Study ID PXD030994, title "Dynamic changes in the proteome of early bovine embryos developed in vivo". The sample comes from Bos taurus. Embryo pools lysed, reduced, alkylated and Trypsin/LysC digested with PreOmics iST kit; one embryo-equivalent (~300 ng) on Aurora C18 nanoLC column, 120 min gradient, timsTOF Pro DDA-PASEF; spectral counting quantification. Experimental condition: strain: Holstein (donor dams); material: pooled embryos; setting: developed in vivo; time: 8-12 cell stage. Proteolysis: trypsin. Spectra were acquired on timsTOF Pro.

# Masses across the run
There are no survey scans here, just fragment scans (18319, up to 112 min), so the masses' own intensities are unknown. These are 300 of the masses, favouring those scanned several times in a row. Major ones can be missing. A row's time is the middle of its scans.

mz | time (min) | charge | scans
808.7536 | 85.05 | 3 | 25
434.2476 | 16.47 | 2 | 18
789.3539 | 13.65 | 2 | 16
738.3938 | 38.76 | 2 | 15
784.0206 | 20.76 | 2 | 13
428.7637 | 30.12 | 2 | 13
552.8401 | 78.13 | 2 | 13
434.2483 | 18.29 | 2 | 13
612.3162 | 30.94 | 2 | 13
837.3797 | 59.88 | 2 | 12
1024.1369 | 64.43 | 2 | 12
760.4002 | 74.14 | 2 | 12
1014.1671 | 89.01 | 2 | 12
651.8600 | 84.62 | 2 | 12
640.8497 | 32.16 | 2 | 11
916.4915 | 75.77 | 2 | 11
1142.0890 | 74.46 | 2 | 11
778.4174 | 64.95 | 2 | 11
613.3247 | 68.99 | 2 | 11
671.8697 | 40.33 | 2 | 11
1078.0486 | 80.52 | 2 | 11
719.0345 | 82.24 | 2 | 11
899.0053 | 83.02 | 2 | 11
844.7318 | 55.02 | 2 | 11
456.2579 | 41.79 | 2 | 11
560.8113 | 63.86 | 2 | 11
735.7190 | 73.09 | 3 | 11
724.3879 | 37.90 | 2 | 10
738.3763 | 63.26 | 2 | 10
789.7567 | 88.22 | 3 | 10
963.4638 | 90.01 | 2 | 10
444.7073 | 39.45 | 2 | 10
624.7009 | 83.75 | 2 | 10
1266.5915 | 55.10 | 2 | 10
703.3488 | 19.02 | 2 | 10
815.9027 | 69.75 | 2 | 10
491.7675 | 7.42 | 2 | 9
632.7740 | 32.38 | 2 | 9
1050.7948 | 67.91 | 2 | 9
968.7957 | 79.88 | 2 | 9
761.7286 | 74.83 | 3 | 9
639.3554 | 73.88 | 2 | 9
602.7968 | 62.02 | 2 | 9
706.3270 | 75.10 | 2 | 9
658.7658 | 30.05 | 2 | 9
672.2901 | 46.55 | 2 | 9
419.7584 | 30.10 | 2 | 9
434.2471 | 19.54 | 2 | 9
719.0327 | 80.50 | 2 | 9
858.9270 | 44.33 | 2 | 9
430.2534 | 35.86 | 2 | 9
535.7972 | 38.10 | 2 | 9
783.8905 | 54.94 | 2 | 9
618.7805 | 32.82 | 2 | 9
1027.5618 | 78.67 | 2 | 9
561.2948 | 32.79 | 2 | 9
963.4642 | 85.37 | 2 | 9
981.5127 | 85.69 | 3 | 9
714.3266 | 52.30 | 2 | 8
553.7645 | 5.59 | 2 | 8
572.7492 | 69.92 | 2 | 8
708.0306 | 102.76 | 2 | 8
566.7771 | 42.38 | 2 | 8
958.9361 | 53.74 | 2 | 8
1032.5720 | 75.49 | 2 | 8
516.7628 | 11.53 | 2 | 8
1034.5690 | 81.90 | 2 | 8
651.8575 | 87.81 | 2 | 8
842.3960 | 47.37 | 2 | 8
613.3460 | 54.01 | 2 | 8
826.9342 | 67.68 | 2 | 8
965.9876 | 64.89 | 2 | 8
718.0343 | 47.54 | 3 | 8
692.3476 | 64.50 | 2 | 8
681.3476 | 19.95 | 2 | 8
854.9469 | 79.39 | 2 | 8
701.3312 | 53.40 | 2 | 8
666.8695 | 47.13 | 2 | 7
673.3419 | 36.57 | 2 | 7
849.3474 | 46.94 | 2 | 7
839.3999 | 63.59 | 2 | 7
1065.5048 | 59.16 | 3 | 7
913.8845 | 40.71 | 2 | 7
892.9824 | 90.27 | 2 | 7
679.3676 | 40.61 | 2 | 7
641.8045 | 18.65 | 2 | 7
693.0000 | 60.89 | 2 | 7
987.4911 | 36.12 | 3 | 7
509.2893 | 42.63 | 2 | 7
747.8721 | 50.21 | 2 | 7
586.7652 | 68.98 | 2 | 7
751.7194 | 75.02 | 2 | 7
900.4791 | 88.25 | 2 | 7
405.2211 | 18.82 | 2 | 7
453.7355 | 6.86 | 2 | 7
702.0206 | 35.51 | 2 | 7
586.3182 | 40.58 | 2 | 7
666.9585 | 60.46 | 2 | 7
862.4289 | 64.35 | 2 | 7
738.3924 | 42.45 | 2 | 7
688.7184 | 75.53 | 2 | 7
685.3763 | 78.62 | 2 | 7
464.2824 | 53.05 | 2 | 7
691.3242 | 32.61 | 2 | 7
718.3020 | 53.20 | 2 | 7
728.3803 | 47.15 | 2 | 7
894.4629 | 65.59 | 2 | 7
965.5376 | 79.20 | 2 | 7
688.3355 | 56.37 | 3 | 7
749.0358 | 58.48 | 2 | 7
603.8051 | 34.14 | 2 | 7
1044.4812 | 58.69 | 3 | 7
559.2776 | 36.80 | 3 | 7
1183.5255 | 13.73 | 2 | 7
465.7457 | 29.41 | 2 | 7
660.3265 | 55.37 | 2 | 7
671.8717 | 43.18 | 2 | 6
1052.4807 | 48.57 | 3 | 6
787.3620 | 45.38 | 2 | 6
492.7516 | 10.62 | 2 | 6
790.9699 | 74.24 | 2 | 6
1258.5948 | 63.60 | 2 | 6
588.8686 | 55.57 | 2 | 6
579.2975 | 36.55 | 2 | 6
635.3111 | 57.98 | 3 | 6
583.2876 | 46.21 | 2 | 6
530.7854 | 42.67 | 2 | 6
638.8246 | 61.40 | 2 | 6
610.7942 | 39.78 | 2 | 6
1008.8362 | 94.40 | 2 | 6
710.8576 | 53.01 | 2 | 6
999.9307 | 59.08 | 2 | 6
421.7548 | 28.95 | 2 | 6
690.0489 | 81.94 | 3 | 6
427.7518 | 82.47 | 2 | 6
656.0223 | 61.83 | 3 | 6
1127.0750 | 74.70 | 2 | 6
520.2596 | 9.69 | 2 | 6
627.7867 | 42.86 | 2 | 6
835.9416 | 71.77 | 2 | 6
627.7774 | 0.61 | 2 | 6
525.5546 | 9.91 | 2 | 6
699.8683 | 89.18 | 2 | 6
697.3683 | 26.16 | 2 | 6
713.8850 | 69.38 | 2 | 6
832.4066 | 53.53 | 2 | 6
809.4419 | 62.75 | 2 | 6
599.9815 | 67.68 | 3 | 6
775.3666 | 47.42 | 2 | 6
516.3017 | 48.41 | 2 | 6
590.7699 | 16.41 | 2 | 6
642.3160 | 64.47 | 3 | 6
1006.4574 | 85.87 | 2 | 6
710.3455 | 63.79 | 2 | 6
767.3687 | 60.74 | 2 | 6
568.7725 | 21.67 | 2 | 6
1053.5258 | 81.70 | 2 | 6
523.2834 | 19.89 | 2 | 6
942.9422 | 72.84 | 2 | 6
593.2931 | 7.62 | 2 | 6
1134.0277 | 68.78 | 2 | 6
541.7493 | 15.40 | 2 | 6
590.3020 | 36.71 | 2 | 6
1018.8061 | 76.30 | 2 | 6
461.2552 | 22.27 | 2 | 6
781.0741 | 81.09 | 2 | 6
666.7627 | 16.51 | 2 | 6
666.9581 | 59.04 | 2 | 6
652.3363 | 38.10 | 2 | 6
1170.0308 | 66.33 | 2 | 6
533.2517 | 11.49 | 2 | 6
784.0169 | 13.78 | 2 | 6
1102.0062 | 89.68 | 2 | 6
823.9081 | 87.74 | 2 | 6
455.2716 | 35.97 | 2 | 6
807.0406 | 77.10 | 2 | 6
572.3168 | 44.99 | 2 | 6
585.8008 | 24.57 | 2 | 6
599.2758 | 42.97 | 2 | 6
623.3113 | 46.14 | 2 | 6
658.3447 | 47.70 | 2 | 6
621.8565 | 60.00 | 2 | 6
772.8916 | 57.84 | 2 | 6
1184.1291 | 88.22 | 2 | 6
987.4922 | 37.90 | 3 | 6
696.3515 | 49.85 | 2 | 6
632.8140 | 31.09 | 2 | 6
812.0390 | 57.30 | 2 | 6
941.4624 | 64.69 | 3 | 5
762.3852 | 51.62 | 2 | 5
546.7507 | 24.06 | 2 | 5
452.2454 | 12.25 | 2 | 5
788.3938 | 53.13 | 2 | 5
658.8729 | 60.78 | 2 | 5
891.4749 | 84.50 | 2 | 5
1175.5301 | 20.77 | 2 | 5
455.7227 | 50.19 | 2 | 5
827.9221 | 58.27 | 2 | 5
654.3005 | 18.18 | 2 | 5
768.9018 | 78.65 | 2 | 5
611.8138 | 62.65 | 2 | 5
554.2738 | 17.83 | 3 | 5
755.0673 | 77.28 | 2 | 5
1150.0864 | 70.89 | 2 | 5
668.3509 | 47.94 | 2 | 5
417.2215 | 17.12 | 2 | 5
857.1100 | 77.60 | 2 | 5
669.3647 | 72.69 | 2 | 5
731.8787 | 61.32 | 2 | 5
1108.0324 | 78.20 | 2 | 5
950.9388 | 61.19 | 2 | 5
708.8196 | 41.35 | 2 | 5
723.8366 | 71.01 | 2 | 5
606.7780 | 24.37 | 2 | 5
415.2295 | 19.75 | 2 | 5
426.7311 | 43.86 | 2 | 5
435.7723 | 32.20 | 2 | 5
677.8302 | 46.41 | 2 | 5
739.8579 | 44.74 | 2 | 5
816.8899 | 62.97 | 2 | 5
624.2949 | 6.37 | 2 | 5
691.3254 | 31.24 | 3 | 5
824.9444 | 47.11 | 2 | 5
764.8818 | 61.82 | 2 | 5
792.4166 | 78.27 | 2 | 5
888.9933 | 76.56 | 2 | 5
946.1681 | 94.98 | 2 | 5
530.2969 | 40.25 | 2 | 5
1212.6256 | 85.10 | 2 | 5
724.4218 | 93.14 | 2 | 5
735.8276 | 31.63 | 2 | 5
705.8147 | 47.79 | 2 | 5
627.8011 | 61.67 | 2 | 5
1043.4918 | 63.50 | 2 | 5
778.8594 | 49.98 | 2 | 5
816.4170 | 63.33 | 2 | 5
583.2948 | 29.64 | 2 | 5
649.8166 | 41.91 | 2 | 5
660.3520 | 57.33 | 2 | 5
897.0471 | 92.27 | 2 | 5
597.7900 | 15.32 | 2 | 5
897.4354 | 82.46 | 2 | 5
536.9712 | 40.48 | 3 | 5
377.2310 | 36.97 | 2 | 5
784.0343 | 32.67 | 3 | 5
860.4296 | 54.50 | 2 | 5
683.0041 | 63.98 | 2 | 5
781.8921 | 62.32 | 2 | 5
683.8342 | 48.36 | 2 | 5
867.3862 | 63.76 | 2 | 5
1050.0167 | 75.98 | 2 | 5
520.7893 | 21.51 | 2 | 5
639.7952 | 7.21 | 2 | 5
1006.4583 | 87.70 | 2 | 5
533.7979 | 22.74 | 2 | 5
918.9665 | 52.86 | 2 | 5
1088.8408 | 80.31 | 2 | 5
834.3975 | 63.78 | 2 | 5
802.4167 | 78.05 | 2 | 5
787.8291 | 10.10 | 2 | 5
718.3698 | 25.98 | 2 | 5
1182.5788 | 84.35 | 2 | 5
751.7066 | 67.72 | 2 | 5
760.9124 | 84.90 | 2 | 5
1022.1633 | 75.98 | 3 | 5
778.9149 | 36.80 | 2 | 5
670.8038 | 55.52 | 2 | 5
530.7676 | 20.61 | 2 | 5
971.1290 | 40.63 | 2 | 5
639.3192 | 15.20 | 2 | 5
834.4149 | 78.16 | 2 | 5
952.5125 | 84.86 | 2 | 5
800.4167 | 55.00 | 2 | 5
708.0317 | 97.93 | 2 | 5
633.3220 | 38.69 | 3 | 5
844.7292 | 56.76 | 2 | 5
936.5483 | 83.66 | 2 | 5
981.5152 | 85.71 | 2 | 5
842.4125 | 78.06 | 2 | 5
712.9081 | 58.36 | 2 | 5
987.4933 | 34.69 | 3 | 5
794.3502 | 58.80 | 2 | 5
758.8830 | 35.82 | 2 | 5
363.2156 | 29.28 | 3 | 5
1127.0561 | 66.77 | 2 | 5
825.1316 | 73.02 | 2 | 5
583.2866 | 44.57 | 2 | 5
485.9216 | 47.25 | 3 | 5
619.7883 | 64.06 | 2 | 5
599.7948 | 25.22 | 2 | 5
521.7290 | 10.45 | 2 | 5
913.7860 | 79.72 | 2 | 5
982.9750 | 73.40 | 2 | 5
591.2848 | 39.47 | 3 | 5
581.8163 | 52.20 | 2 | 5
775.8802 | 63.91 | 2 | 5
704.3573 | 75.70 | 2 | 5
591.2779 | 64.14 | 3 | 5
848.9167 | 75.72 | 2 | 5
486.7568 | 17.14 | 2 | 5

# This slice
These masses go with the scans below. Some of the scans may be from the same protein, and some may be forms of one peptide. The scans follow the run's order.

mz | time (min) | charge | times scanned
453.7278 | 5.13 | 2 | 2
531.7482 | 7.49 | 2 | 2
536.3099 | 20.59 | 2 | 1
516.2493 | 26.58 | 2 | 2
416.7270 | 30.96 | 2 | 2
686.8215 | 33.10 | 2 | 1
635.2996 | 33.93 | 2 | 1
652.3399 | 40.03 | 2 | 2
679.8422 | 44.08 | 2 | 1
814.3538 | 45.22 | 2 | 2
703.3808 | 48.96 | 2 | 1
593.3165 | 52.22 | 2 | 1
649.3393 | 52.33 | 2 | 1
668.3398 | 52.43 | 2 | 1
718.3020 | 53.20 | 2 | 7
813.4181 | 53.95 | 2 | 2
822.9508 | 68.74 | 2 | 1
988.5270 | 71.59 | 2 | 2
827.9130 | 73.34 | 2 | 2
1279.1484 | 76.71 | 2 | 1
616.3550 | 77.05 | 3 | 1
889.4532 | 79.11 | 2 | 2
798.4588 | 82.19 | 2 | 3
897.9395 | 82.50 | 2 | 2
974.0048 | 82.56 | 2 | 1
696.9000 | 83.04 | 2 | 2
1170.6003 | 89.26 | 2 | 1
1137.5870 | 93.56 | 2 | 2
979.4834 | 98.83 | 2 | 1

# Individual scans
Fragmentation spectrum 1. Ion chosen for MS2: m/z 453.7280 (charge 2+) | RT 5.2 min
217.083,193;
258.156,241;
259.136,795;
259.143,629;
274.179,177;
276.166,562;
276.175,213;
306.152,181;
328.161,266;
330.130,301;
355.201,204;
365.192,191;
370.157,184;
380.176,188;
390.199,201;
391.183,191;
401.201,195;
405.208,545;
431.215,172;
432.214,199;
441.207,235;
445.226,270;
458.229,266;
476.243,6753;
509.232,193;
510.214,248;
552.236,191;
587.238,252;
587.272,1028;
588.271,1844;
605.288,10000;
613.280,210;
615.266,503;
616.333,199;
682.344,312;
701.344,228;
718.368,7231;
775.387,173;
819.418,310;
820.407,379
Fragment matches:
ion	m/z
y(2)	276.17
y(4)	476.24
y(5)	605.29
b(4)	431.22
y(2)-H2O	258.16
y(2)-NH3	259.14
y(4)-H2O	458.23
y(5)-H2O	587.27
y(5)-NH3	588.27
b(6)-H2O	613.28
a(3)	274.18
internal EEA	330.13
Candidate: LSTEEATR (likely)

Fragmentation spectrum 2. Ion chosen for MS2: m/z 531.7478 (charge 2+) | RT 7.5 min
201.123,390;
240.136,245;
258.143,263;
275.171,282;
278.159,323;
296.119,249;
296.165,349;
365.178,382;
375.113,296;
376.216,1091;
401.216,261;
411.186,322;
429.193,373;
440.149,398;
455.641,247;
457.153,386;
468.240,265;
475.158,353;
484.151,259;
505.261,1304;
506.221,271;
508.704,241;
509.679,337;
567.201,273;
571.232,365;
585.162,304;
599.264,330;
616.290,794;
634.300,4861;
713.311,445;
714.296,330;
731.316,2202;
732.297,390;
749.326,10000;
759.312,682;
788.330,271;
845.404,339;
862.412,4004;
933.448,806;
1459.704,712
Fragment matches:
ion	m/z
y(2)	275.17
y(3)	376.22
y(4)	505.26
y(5)	634.30
y(6)	749.33
y(7)	862.41
y(8)	933.45
b(4)	429.19
b(7)	788.33
y(2)-NH3	258.14
y(5)-H2O	616.29
y(6)-H2O	731.32
y(6)-NH3	732.30
b(4)-H2O	411.19
Candidate: EALDEETQK (near certain)

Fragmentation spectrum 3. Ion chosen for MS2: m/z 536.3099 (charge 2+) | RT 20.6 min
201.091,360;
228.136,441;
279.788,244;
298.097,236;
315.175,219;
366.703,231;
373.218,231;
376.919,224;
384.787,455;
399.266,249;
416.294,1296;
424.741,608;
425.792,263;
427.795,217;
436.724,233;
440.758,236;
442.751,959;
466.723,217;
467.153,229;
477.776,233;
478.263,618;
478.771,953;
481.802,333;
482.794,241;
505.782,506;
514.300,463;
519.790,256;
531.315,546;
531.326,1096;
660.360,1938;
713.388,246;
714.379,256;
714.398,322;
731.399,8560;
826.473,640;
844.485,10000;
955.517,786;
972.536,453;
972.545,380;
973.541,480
Fragment matches:
ion	m/z
y(3)	416.29
y(4)	531.33
y(5)	660.36
y(6)	731.40
y(7)	844.49
y(8)	972.55
b(2)	228.14
y(3)-NH3	399.27
y(4)-NH3	514.30
y(6)-H2O	713.39
y(6)-NH3	714.38
y(7)-H2O	826.47
y(8)-NH3	955.52
y(8)-H2O++	477.78
y(8)-NH3++	478.26
Candidate: VQLAEDLRK (near certain)

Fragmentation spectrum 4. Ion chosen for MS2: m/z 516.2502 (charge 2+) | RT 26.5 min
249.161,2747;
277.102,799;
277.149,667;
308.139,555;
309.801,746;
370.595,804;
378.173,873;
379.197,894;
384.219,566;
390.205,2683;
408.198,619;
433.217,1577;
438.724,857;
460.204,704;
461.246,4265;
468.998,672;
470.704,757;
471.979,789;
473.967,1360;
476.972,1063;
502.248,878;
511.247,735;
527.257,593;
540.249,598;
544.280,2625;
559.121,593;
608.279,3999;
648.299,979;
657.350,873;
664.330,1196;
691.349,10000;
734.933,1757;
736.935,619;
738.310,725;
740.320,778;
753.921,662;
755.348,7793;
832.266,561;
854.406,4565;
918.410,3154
Fragment matches:
ion	m/z
y(4)	390.21
y(5)	461.25
y(6)	608.28
y(7)	755.35
y(7)++	378.17
y(8)	918.41
y(6)-CH4SO	544.28
y(7)-CH4SO	691.35
a(2)	249.16
Candidate: IYFM[Oxidation]AGASR (near certain)

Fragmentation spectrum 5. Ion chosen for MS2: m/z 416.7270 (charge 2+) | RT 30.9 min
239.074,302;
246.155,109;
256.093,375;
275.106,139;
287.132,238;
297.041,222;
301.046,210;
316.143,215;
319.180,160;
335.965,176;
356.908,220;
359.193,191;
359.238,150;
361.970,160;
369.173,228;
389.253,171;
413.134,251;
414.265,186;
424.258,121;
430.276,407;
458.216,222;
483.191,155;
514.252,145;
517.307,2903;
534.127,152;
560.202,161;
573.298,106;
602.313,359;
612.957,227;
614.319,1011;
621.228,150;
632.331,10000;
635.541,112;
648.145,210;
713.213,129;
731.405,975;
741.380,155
Fragment matches:
ion	m/z
y(2)	246.16
y(3)	359.24
y(5)	517.31
y(6)	632.33
y(6)-H2O	614.32
Candidate: LSDGTLAR (very likely)

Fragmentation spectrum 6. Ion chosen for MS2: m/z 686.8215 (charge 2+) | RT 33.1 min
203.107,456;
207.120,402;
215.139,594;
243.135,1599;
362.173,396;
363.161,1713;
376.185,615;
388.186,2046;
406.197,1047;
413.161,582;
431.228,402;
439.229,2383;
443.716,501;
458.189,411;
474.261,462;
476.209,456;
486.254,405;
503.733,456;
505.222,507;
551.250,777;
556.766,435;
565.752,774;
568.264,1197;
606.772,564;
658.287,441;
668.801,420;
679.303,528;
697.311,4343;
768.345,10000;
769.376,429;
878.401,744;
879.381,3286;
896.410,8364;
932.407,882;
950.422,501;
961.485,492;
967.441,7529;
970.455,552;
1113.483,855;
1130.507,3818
Fragment matches:
ion	m/z
y(3)	439.23
y(4)	568.26
y(5)	697.31
y(6)	768.35
y(7)	896.41
y(8)	967.44
y(9)	1130.51
y(9)++	565.75
b(2)	243.14
b(3)	406.20
y(4)-NH3	551.25
y(5)-H2O	679.30
y(7)-H2O	878.40
y(7)-NH3	879.38
y(8)-NH3	950.42
y(9)-NH3	1113.48
b(3)-H2O	388.19
a(2)	215.14
internal YAQ	363.16
internal QAEE	458.19
Candidate: ELYAQAEETYR (near certain)

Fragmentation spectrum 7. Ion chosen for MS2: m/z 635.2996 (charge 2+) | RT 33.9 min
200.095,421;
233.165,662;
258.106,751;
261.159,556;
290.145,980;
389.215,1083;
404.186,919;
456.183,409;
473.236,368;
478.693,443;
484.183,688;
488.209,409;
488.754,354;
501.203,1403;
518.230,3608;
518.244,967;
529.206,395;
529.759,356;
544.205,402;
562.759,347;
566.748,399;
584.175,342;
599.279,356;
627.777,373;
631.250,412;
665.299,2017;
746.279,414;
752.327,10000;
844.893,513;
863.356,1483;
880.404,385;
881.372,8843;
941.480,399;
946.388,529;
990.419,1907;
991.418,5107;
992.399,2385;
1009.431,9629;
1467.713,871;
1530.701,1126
Fragment matches:
ion	m/z
y(2)	290.15
y(3)	404.19
y(4)	518.23
y(5)	665.30
y(6)	752.33
y(7)	881.37
y(8)	1009.43
b(2)	261.16
b(3)	389.22
y(4)-NH3	501.20
y(7)-H2O	863.36
y(8)-H2O	991.42
y(8)-NH3	992.40
a(2)	233.17
internal QE	258.11
Candidate: FLQESFNNDR (very likely)

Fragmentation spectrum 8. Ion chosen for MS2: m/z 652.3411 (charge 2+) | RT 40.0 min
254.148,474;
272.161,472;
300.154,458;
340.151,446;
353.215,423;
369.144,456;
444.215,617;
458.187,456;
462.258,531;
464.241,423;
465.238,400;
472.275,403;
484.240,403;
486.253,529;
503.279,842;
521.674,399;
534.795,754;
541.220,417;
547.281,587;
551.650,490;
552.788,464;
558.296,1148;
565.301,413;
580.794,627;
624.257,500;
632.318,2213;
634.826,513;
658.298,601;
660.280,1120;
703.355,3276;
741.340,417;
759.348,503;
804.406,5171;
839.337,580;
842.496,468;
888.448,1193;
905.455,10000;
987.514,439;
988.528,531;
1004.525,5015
Fragment matches:
ion	m/z
y(4)	503.28
y(5)	632.32
y(6)	703.36
y(7)	804.41
y(8)	905.46
y(9)	1004.53
b(3)	300.15
y(4)-NH3	486.25
a(3)	272.16
internal AEQE	458.19
Candidate: EGIVTTAEQEVK (near certain)

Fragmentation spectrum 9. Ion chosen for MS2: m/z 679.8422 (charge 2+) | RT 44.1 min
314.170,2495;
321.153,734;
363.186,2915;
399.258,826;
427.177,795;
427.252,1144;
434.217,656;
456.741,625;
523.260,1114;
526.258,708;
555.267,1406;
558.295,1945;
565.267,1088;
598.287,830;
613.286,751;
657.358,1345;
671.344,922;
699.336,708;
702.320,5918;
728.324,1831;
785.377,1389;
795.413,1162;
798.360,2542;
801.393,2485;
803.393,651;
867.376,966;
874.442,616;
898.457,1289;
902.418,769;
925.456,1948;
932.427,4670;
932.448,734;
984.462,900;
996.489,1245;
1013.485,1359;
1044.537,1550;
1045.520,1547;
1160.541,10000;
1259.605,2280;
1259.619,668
Fragment matches:
ion	m/z
y(3)	363.19
y(4)	434.22
y(5)	565.27
y(6)	702.32
y(7)	801.39
y(8)	932.43
y(9)	1045.52
y(9)++	523.26
y(10)	1160.54
y(11)	1259.62
b(3)	314.17
b(4)	427.25
b(5)	558.30
b(6)	657.36
b(8)	925.46
b(9)	996.49
a(4)	399.26
internal HMAS	427.18
Candidate: VVDLMVHMASKE (near certain)

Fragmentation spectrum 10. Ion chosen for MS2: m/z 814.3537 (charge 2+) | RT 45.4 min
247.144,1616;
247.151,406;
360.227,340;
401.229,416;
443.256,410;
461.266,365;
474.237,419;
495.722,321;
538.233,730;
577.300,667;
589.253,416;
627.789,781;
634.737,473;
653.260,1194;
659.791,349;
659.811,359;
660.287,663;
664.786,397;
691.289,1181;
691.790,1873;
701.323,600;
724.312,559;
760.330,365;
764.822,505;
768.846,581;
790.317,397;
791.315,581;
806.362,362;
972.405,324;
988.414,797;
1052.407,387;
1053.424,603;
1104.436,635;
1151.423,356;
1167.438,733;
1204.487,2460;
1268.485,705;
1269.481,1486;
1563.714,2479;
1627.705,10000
Fragment matches:
ion	m/z
y(4)	538.23
y(5)	653.26
y(6)	790.32
y(8)	1052.41
y(9)	1167.44
y(10)	1268.49
y(11)++	691.29
y(12)++	764.82
b(2)	247.14
b(3)	360.23
y(4)-CH4SO	474.24
y(8)-CH4SO	988.41
y(10)-CH4SO	1204.49
p	1627.71
y(11)++ 13C	691.79
Candidate: VFITDDFHDM[Oxidation]M[Oxidation]PK (near certain)

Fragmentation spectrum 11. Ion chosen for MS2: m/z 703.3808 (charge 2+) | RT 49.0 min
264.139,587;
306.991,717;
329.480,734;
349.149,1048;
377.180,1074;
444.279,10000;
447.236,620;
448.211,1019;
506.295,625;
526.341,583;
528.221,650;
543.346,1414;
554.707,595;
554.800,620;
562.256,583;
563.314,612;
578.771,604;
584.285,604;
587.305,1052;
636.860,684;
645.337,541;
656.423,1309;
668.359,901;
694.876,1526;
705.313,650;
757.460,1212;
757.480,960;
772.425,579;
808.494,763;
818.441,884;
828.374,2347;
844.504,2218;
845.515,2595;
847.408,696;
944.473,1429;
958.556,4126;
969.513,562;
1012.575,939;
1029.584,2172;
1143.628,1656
Fragment matches:
ion	m/z
y(4)	444.28
y(5)	543.35
y(6)	656.42
y(7)	757.48
y(8)	844.50
y(9)	958.56
y(10)	1029.58
y(11)	1143.63
b(3)	377.18
b(4)	448.21
b(5)	562.26
y(10)-NH3	1012.58
y(10)-H2O++	506.30
y(11)-H2O++	563.31
y(12)-NH3++	645.34
b(9)-H2O	944.47
p-NH3++	694.88
internal YNA	349.15
Candidate: VYNANSTIVPSLK (near certain)

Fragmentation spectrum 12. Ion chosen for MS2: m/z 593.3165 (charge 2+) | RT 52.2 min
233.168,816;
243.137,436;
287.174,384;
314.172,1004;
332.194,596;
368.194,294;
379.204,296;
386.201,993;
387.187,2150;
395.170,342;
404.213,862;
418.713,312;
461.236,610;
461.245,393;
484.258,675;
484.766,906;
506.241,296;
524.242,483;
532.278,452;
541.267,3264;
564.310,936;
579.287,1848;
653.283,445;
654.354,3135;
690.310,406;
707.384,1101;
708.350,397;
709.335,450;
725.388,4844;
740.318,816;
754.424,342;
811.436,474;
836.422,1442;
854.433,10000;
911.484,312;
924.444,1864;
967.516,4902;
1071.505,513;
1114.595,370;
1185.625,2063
Fragment matches:
ion	m/z
y(3)	404.21
y(4)	541.27
y(5)	654.35
y(6)	725.39
y(7)	854.43
y(8)	967.52
y(8)++	484.26
y(9)	1114.60
b(3)	332.19
b(4)	461.24
b(5)	532.28
y(3)-H2O	386.20
y(3)-NH3	387.19
y(4)-NH3	524.24
y(6)-H2O	707.38
y(7)-H2O	836.42
y(7)-H2O++	418.71
p	1185.63
internal IEA	314.17
internal LHQ	379.20
Candidate: AFIEALHQEK (near certain)

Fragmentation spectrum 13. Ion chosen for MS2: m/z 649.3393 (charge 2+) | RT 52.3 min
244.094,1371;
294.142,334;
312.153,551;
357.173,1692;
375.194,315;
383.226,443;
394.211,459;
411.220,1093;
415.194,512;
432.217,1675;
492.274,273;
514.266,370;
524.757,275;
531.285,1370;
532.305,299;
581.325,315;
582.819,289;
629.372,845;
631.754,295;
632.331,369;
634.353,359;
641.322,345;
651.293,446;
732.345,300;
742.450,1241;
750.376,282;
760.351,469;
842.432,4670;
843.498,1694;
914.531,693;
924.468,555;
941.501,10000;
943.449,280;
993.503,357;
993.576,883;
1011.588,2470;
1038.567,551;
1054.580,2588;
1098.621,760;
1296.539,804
Fragment matches:
ion	m/z
y(3)	375.19
y(4)	432.22
y(5)	531.29
y(6)	632.33
y(8)	842.43
y(9)	941.50
y(10)	1054.58
b(2)	244.09
b(3)	357.17
y(4)-NH3	415.19
y(5)-NH3	514.27
y(9)-NH3	924.47
y(11)-H2O++	582.82
internal D[Dehydrated]LT-H2O	294.14
internal D[Dehydrated]LT	312.15
internal VD[Dehydrated]LT	411.22
Candidate: DQIVD[Dehydrated]LTVGNNK (very likely)

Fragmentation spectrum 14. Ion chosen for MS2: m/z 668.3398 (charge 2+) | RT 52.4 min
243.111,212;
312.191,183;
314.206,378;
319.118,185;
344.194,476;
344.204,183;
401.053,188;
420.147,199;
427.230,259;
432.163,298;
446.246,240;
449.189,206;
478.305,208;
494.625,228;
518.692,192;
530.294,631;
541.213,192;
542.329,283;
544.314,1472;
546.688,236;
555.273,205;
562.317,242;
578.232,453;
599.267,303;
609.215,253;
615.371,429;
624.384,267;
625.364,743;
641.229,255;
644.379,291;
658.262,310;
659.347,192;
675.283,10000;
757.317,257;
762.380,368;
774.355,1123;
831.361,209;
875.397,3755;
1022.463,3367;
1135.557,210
Fragment matches:
ion	m/z
y(3)	449.19
y(4)	578.23
y(5)	675.28
y(6)	774.36
y(7)	875.40
y(8)	1022.46
b(3)	314.21
b(5)	562.32
y(3)-NH3	432.16
y(5)-NH3	658.26
y(6)-NH3	757.32
b(5)-H2O	544.31
Candidate: LTVFTVPENC[Carbamidomethyl]R (near certain)

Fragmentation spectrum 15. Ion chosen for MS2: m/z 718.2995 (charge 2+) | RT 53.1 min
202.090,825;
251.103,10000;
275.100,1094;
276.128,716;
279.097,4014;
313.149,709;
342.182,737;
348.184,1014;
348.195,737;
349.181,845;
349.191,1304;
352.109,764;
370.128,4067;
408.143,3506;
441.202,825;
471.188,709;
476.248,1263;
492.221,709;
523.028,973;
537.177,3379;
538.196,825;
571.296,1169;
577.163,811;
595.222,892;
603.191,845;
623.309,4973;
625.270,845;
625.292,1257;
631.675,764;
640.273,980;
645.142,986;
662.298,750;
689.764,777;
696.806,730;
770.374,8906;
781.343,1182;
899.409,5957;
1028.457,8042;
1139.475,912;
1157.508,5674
Fragment matches:
ion	m/z
y(3)	348.18
y(4)	476.25
y(5)	623.31
y(6)	770.37
y(7)	899.41
y(8)	1028.46
y(9)	1157.51
b(2)	279.10
b(3)	408.14
b(4)	537.18
y(7)-H2O++	441.20
y(9)-H2O	1139.48
a(2)	251.10
Candidate: DYEEEFFQNSK (near certain)

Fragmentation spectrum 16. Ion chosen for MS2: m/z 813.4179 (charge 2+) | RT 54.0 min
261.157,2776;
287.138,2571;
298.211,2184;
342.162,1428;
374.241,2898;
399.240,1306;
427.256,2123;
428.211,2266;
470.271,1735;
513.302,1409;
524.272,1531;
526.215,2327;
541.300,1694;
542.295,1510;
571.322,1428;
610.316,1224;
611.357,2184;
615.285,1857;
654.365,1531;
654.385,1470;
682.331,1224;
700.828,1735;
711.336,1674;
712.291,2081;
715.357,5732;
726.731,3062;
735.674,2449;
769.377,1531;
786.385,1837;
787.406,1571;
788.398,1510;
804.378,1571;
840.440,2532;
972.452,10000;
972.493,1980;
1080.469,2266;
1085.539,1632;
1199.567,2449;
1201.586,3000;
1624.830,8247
Fragment matches:
ion	m/z
y(2)	261.16
y(3)	374.24
y(6)	715.36
y(7)	786.39
y(9)	972.45
y(10)	1085.54
y(11)	1199.57
b(3)	298.21
b(4)	427.26
b(5)	541.30
b(6)	654.39
b(8)	840.44
y(7)-NH3	769.38
b(5)-NH3	524.27
a(5)	513.30
internal LAEN	428.21
Candidate: ILAENLGEAPEDLNK (near certain)

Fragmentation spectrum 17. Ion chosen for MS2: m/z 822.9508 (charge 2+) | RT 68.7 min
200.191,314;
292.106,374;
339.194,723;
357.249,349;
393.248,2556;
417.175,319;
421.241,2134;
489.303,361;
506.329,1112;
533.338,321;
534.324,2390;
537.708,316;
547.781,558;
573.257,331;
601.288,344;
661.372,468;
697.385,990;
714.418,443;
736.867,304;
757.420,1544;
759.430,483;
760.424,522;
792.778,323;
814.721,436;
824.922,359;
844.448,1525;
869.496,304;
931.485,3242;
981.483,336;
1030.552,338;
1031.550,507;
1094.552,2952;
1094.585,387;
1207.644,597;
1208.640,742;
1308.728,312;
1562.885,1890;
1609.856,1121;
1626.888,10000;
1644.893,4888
Fragment matches:
ion	m/z
y(3)	357.25
y(7)	757.42
y(8)	844.45
y(9)	931.49
y(10)	1094.55
y(10)++	547.78
y(11)	1207.64
b(6)	714.42
y(10)-CH4SO	1030.55
b(4)-NH3	421.24
b(5)-H2O	533.34
b(5)-NH3	534.32
b(6)-NH3	697.39
p	1644.89
internal LVIY	489.30
y(11) 13C	1208.64
Candidate: QPLVIYSSPGVM[Oxidation]LPK (very likely)

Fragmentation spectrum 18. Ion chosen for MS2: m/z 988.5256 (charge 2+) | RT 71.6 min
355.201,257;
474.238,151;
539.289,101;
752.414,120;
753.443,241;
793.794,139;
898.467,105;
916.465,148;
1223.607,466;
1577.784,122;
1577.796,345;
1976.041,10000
Fragment matches:
ion	m/z
y(10)	1223.61
y(13)	1577.80
b(7)	753.44
b(14)++	752.41
p	1976.04
Candidate: LATLPEKPPAIDWAYYK (toss-up)

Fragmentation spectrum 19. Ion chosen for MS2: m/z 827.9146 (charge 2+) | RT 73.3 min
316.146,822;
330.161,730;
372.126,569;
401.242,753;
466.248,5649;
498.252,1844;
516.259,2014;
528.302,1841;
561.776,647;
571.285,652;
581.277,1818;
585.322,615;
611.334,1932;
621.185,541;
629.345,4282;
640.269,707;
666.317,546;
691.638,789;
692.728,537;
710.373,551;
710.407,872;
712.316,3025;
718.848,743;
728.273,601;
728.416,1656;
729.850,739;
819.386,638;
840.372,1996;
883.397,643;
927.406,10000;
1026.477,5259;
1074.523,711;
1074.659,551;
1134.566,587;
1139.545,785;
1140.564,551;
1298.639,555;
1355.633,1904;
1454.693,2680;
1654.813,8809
Fragment matches:
ion	m/z
y(4)	466.25
y(5)	581.28
y(6)	712.32
y(7)	840.37
y(8)	927.41
y(9)	1026.48
y(10)	1139.55
y(12)	1355.63
y(13)	1454.69
b(4)	401.24
b(5)	516.26
b(6)	629.35
b(7)	728.42
y(10)-NH3++	561.78
y(13)-H2O++	718.85
b(5)-H2O	498.25
b(6)-H2O	611.33
b(7)-H2O	710.41
p-NH3++	819.39
p	1654.81
internal VTD	316.15
internal TDL	330.16
Candidate: SIVTDLVSQMDPHGR (near certain)

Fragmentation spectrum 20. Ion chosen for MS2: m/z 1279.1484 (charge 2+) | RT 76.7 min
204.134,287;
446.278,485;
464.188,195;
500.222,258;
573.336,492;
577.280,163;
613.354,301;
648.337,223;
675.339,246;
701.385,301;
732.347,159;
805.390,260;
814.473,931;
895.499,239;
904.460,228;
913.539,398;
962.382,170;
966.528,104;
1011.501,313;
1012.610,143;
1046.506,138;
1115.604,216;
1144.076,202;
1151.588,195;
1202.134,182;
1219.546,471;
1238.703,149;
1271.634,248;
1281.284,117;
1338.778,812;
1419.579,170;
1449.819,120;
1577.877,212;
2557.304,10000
Fragment matches:
ion	m/z
y(2)	204.13
y(7)	573.34
y(8)	701.39
y(9)	814.47
y(10)	913.54
y(11)	1012.61
y(14)	1338.78
b(6)	675.34
b(7)	732.35
b(11)	1219.55
y(15)-NH3	1449.82
y(16)-H2O	1577.88
p	2557.30
Candidate: LFGEEVGTEEQPQTVVLQGAAGIGK (very likely)

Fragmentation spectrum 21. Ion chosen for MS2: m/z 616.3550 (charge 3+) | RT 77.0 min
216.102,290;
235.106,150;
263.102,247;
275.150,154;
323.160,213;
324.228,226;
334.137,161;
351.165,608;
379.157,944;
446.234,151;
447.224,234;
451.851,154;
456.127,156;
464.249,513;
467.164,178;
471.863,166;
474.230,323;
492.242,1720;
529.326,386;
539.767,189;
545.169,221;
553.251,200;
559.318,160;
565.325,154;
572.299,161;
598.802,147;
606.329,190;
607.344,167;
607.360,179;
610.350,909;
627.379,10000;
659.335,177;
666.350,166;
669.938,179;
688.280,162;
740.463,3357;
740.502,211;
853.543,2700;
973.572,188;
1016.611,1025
Fragment matches: no ion series assigned
Candidate: unassigned

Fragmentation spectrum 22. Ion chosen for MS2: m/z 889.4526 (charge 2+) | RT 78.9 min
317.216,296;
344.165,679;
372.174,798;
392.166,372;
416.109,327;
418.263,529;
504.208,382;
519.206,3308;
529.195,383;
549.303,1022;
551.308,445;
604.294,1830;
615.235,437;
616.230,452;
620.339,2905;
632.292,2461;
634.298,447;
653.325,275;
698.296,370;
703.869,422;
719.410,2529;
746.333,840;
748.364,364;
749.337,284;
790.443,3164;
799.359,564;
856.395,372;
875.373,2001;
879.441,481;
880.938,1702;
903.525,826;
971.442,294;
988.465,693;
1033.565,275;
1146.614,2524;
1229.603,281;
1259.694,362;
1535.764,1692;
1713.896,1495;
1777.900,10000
Fragment matches:
ion	m/z
y(3)	317.22
y(4)	418.26
y(5)	549.30
y(6)	620.34
y(7)	719.41
y(8)	790.44
y(9)	903.53
y(11)	1146.61
y(12)	1259.69
y(13)++	703.87
y(14)	1535.76
b(3)	372.17
b(4)	519.21
b(5)	632.29
b(6)	746.33
b(7)	875.37
b(8)	988.47
b(11)	1229.60
a(5)	604.29
p-NH3++	880.94
p	1777.90
internal EM[Oxidation]IN	504.21
Candidate: LEEM[Oxidation]INELAVAMTAVK (near certain)

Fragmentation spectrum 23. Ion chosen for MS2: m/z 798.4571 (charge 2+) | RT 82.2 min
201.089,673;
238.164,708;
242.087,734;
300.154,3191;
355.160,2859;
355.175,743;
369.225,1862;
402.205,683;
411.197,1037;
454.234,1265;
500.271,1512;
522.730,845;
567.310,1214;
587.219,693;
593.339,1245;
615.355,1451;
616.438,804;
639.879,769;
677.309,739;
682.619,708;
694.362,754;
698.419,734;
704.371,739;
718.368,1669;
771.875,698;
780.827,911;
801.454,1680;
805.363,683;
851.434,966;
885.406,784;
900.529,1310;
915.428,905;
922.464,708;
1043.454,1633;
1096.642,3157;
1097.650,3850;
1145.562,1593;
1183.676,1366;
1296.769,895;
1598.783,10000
Fragment matches:
ion	m/z
y(3)	369.23
y(5)	615.36
y(7)	801.45
y(8)	900.53
y(10)	1096.64
y(11)	1183.68
y(12)	1296.77
y(13)++	698.42
b(2)	201.09
b(3)	300.15
b(5)	500.27
y(12)-H2O++	639.88
y(10) 13C	1097.65
Candidate: AEVLSPVVSVFVPPR (near certain)

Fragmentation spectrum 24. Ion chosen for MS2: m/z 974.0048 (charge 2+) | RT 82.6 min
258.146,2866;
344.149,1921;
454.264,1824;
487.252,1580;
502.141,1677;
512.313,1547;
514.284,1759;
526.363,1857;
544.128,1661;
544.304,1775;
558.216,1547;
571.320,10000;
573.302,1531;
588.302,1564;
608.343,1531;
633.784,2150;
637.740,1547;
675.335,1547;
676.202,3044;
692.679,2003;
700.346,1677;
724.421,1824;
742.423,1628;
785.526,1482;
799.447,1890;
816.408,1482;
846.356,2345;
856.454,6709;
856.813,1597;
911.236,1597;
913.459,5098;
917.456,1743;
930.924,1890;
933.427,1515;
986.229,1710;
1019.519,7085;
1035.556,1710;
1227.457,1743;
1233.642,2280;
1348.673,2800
Fragment matches:
ion	m/z
y(5)	571.32
y(8)	856.45
y(9)	1019.52
y(11)	1233.64
y(12)	1348.67
b(3)	258.15
internal VED	344.15
Candidate: SGLLVEDTLYDGLPAEVR (very likely)

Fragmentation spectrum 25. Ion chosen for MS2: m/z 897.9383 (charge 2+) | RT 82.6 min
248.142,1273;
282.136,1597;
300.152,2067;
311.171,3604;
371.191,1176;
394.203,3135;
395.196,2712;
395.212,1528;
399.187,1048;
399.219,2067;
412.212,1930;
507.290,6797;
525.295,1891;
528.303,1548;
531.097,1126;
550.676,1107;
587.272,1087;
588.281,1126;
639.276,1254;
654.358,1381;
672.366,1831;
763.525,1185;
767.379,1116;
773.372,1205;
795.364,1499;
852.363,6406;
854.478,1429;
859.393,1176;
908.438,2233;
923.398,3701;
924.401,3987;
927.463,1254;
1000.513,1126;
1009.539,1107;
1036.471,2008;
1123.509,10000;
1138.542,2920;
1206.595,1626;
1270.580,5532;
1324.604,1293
Fragment matches:
ion	m/z
y(6)	852.36
y(7)	923.40
y(8)	1036.47
y(9)	1123.51
y(10)	1270.58
b(3)	311.17
b(4)	412.21
b(5)	525.30
b(6)	672.37
y(7)-CH4SO	859.39
b(4)-H2O	394.20
b(4)-NH3	395.20
b(5)-H2O	507.29
b(6)-H2O	654.36
b(8)-H2O	854.48
y(7) 13C	924.40
Candidate: NPVTIFSLATNEM[Oxidation]WR (near certain)
Likely interfering peptide: AVEVAWETLQEEFSR [z=2] - b(3) 300.15, b(4) 399.22, y(7) 908.44, y(10) 1324.60

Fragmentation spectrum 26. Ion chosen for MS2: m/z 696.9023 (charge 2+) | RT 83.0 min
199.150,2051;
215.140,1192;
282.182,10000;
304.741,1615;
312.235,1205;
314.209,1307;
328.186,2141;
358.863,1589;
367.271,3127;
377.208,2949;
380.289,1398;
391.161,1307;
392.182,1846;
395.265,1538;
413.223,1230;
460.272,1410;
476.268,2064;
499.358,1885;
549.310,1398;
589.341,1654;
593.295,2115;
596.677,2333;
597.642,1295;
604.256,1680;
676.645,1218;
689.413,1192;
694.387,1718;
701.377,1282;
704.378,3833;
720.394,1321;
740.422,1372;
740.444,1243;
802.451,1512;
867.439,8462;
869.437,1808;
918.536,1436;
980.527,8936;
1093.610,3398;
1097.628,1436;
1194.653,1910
Fragment matches:
ion	m/z
y(4)	476.27
y(6)	704.38
y(7)	867.44
y(8)	980.53
y(9)	1093.61
y(10)	1194.65
b(6)	689.41
b(3)-H2O	282.18
b(4)-H2O	395.27
internal TL	215.14
internal DLV	328.19
internal LYD	392.18
Candidate: VVTLLYDLVTEK (near certain)

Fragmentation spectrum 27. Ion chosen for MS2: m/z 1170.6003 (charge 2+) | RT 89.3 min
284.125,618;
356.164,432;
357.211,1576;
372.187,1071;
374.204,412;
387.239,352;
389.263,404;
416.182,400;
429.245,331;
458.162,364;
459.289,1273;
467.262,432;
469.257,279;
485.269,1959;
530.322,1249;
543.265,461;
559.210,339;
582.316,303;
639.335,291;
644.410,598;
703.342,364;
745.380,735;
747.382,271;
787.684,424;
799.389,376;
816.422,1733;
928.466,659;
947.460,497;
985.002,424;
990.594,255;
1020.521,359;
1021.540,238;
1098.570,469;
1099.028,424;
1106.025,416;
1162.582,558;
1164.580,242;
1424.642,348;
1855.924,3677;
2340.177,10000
Fragment matches:
ion	m/z
y(4)	459.29
y(5)	530.32
y(17)	1855.92
y(17)++	928.47
y(18)++	985.00
y(19)++	1020.52
b(4)	372.19
b(5)	485.27
b(6)	582.32
b(7)	745.38
b(8)	816.42
b(9)	947.46
b(13)	1424.64
b(3)-NH3	284.13
b(5)-H2O	467.26
b(8)-NH3	799.39
p	2340.18
internal LPY	374.20
Candidate: AQTALPYAMNSEFSSVLAAQLK (very likely)

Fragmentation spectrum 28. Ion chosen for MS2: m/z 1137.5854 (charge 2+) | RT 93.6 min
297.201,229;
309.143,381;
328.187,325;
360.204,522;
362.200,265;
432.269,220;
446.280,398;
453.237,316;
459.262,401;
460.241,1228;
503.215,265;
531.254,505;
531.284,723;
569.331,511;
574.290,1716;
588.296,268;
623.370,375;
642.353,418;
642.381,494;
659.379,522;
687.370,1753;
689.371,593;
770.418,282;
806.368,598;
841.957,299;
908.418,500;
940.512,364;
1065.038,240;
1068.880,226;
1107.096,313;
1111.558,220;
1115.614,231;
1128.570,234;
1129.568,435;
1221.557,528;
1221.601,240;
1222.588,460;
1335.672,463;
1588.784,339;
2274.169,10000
Fragment matches:
ion	m/z
y(4)	460.24
y(5)	531.28
y(8)	806.37
y(12)	1221.56
b(4)	459.26
b(5)	574.29
b(6)	687.37
b(9)	940.51
b(6)-CH4SO	623.37
a(6)	659.38
p-H2O++	1128.57
p	2274.17
internal LVD	328.19
Candidate: M[Oxidation]VLVDLPGVINTVTSGMAPDTK (very likely)

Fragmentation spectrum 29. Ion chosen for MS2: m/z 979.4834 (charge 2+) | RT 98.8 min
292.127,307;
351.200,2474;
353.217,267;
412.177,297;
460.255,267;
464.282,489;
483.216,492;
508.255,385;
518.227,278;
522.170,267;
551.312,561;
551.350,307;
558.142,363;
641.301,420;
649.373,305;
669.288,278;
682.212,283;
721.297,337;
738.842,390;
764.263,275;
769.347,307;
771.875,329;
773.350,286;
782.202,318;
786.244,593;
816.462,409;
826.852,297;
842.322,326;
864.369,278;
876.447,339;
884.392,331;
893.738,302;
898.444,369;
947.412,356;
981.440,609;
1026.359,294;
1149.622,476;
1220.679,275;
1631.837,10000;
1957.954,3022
Fragment matches:
ion	m/z
y(3)	351.20
y(4)	464.28
y(5)	551.31
y(10)	1149.62
y(11)	1220.68
y(15)	1631.84
p	1957.95
internal PGEQ	412.18
internal PGEQA	483.22
Candidate: YYPGEQAWEVALSIFGK (very likely)

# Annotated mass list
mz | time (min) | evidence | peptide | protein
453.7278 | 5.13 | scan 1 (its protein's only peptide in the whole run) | LSTEEATR (uncertain) | RGS8, if the peptide is right (rests on one peptide)
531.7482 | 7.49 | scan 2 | EALDEETQK | NLRP14
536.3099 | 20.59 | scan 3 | VQLAEDLRK | a variant or close relative of OPA1
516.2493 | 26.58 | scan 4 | IYFM[Oxidation]AGASR | HSP90B1
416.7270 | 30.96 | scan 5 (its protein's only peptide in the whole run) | LSDGTLAR | EIF3G (rests on one peptide)
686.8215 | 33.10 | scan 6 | ELYAQAEETYR | TTC19
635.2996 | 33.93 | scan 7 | FLQESFNNDR | CUL3
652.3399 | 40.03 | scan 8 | EGIVTTAEQEVK | TRAP1
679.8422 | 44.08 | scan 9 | VVDLMVHMASKE | GAPDH
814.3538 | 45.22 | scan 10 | VFITDDFHDM[Oxidation]M[Oxidation]PK | HSP90B1
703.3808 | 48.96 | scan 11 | VYNANSTIVPSLK | AAAS
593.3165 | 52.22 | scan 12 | AFIEALHQEK | OPA1
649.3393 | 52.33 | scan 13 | DQIVD[Dehydrated]LTVGNNK | KRT9 of Homo sapiens (or a close relative), a contaminant
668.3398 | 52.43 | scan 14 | LTVFTVPENC[Carbamidomethyl]R | DSC1
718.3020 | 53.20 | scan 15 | DYEEEFFQNSK | OPA1
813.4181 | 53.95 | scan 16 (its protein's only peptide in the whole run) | ILAENLGEAPEDLNK | VPS13C (rests on one peptide)
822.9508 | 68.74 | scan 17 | QPLVIYSSPGVM[Oxidation]LPK | CRAT
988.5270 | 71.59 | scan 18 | LATLPEKPPAIDWAYYK (uncertain) | ATP5PD, if the peptide is right
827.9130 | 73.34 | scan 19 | SIVTDLVSQMDPHGR | OPA1
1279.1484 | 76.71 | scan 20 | LFGEEVGTEEQPQTVVLQGAAGIGK | NLRP14
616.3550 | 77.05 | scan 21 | no label | -
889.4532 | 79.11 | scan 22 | LEEM[Oxidation]INELAVAMTAVK | TMED2
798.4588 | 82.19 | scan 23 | AEVLSPVVSVFVPPR | Ig mu chain C region (A0A3Q1M032)
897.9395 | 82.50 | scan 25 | NPVTIFSLATNEM[Oxidation]WR | SSBP1
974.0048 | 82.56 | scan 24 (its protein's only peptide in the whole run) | SGLLVEDTLYDGLPAEVR | LRRC8E (rests on one peptide)
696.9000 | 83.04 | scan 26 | VVTLLYDLVTEK | SIL1
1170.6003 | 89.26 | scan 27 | AQTALPYAMNSEFSSVLAAQLK | VAMP7
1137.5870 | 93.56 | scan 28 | M[Oxidation]VLVDLPGVINTVTSGMAPDTK | OPA1
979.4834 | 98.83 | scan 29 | YYPGEQAWEVALSIFGK | NLRP14

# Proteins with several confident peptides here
- Scans 2, 20 and 29: 3 peptides of NLR family pyrin domain containing 14 (NLRP14, A0A3Q1LRH3). These scans cover residues 66-82, 166-190 and 1056-1064 of its 1096 residues.
- Scans 3, 12, 15, 19 and 28: 5 peptides of Dynamin-like GTPase OPA1, mitochondrial (OPA1, A0A3Q1LJL3) or of its close relatives.
- Scans 4 and 10: 2 peptides of Endoplasmin (HSP90B1, Q95M18). These scans cover residues 416-428 and 538-546 of its 804 residues.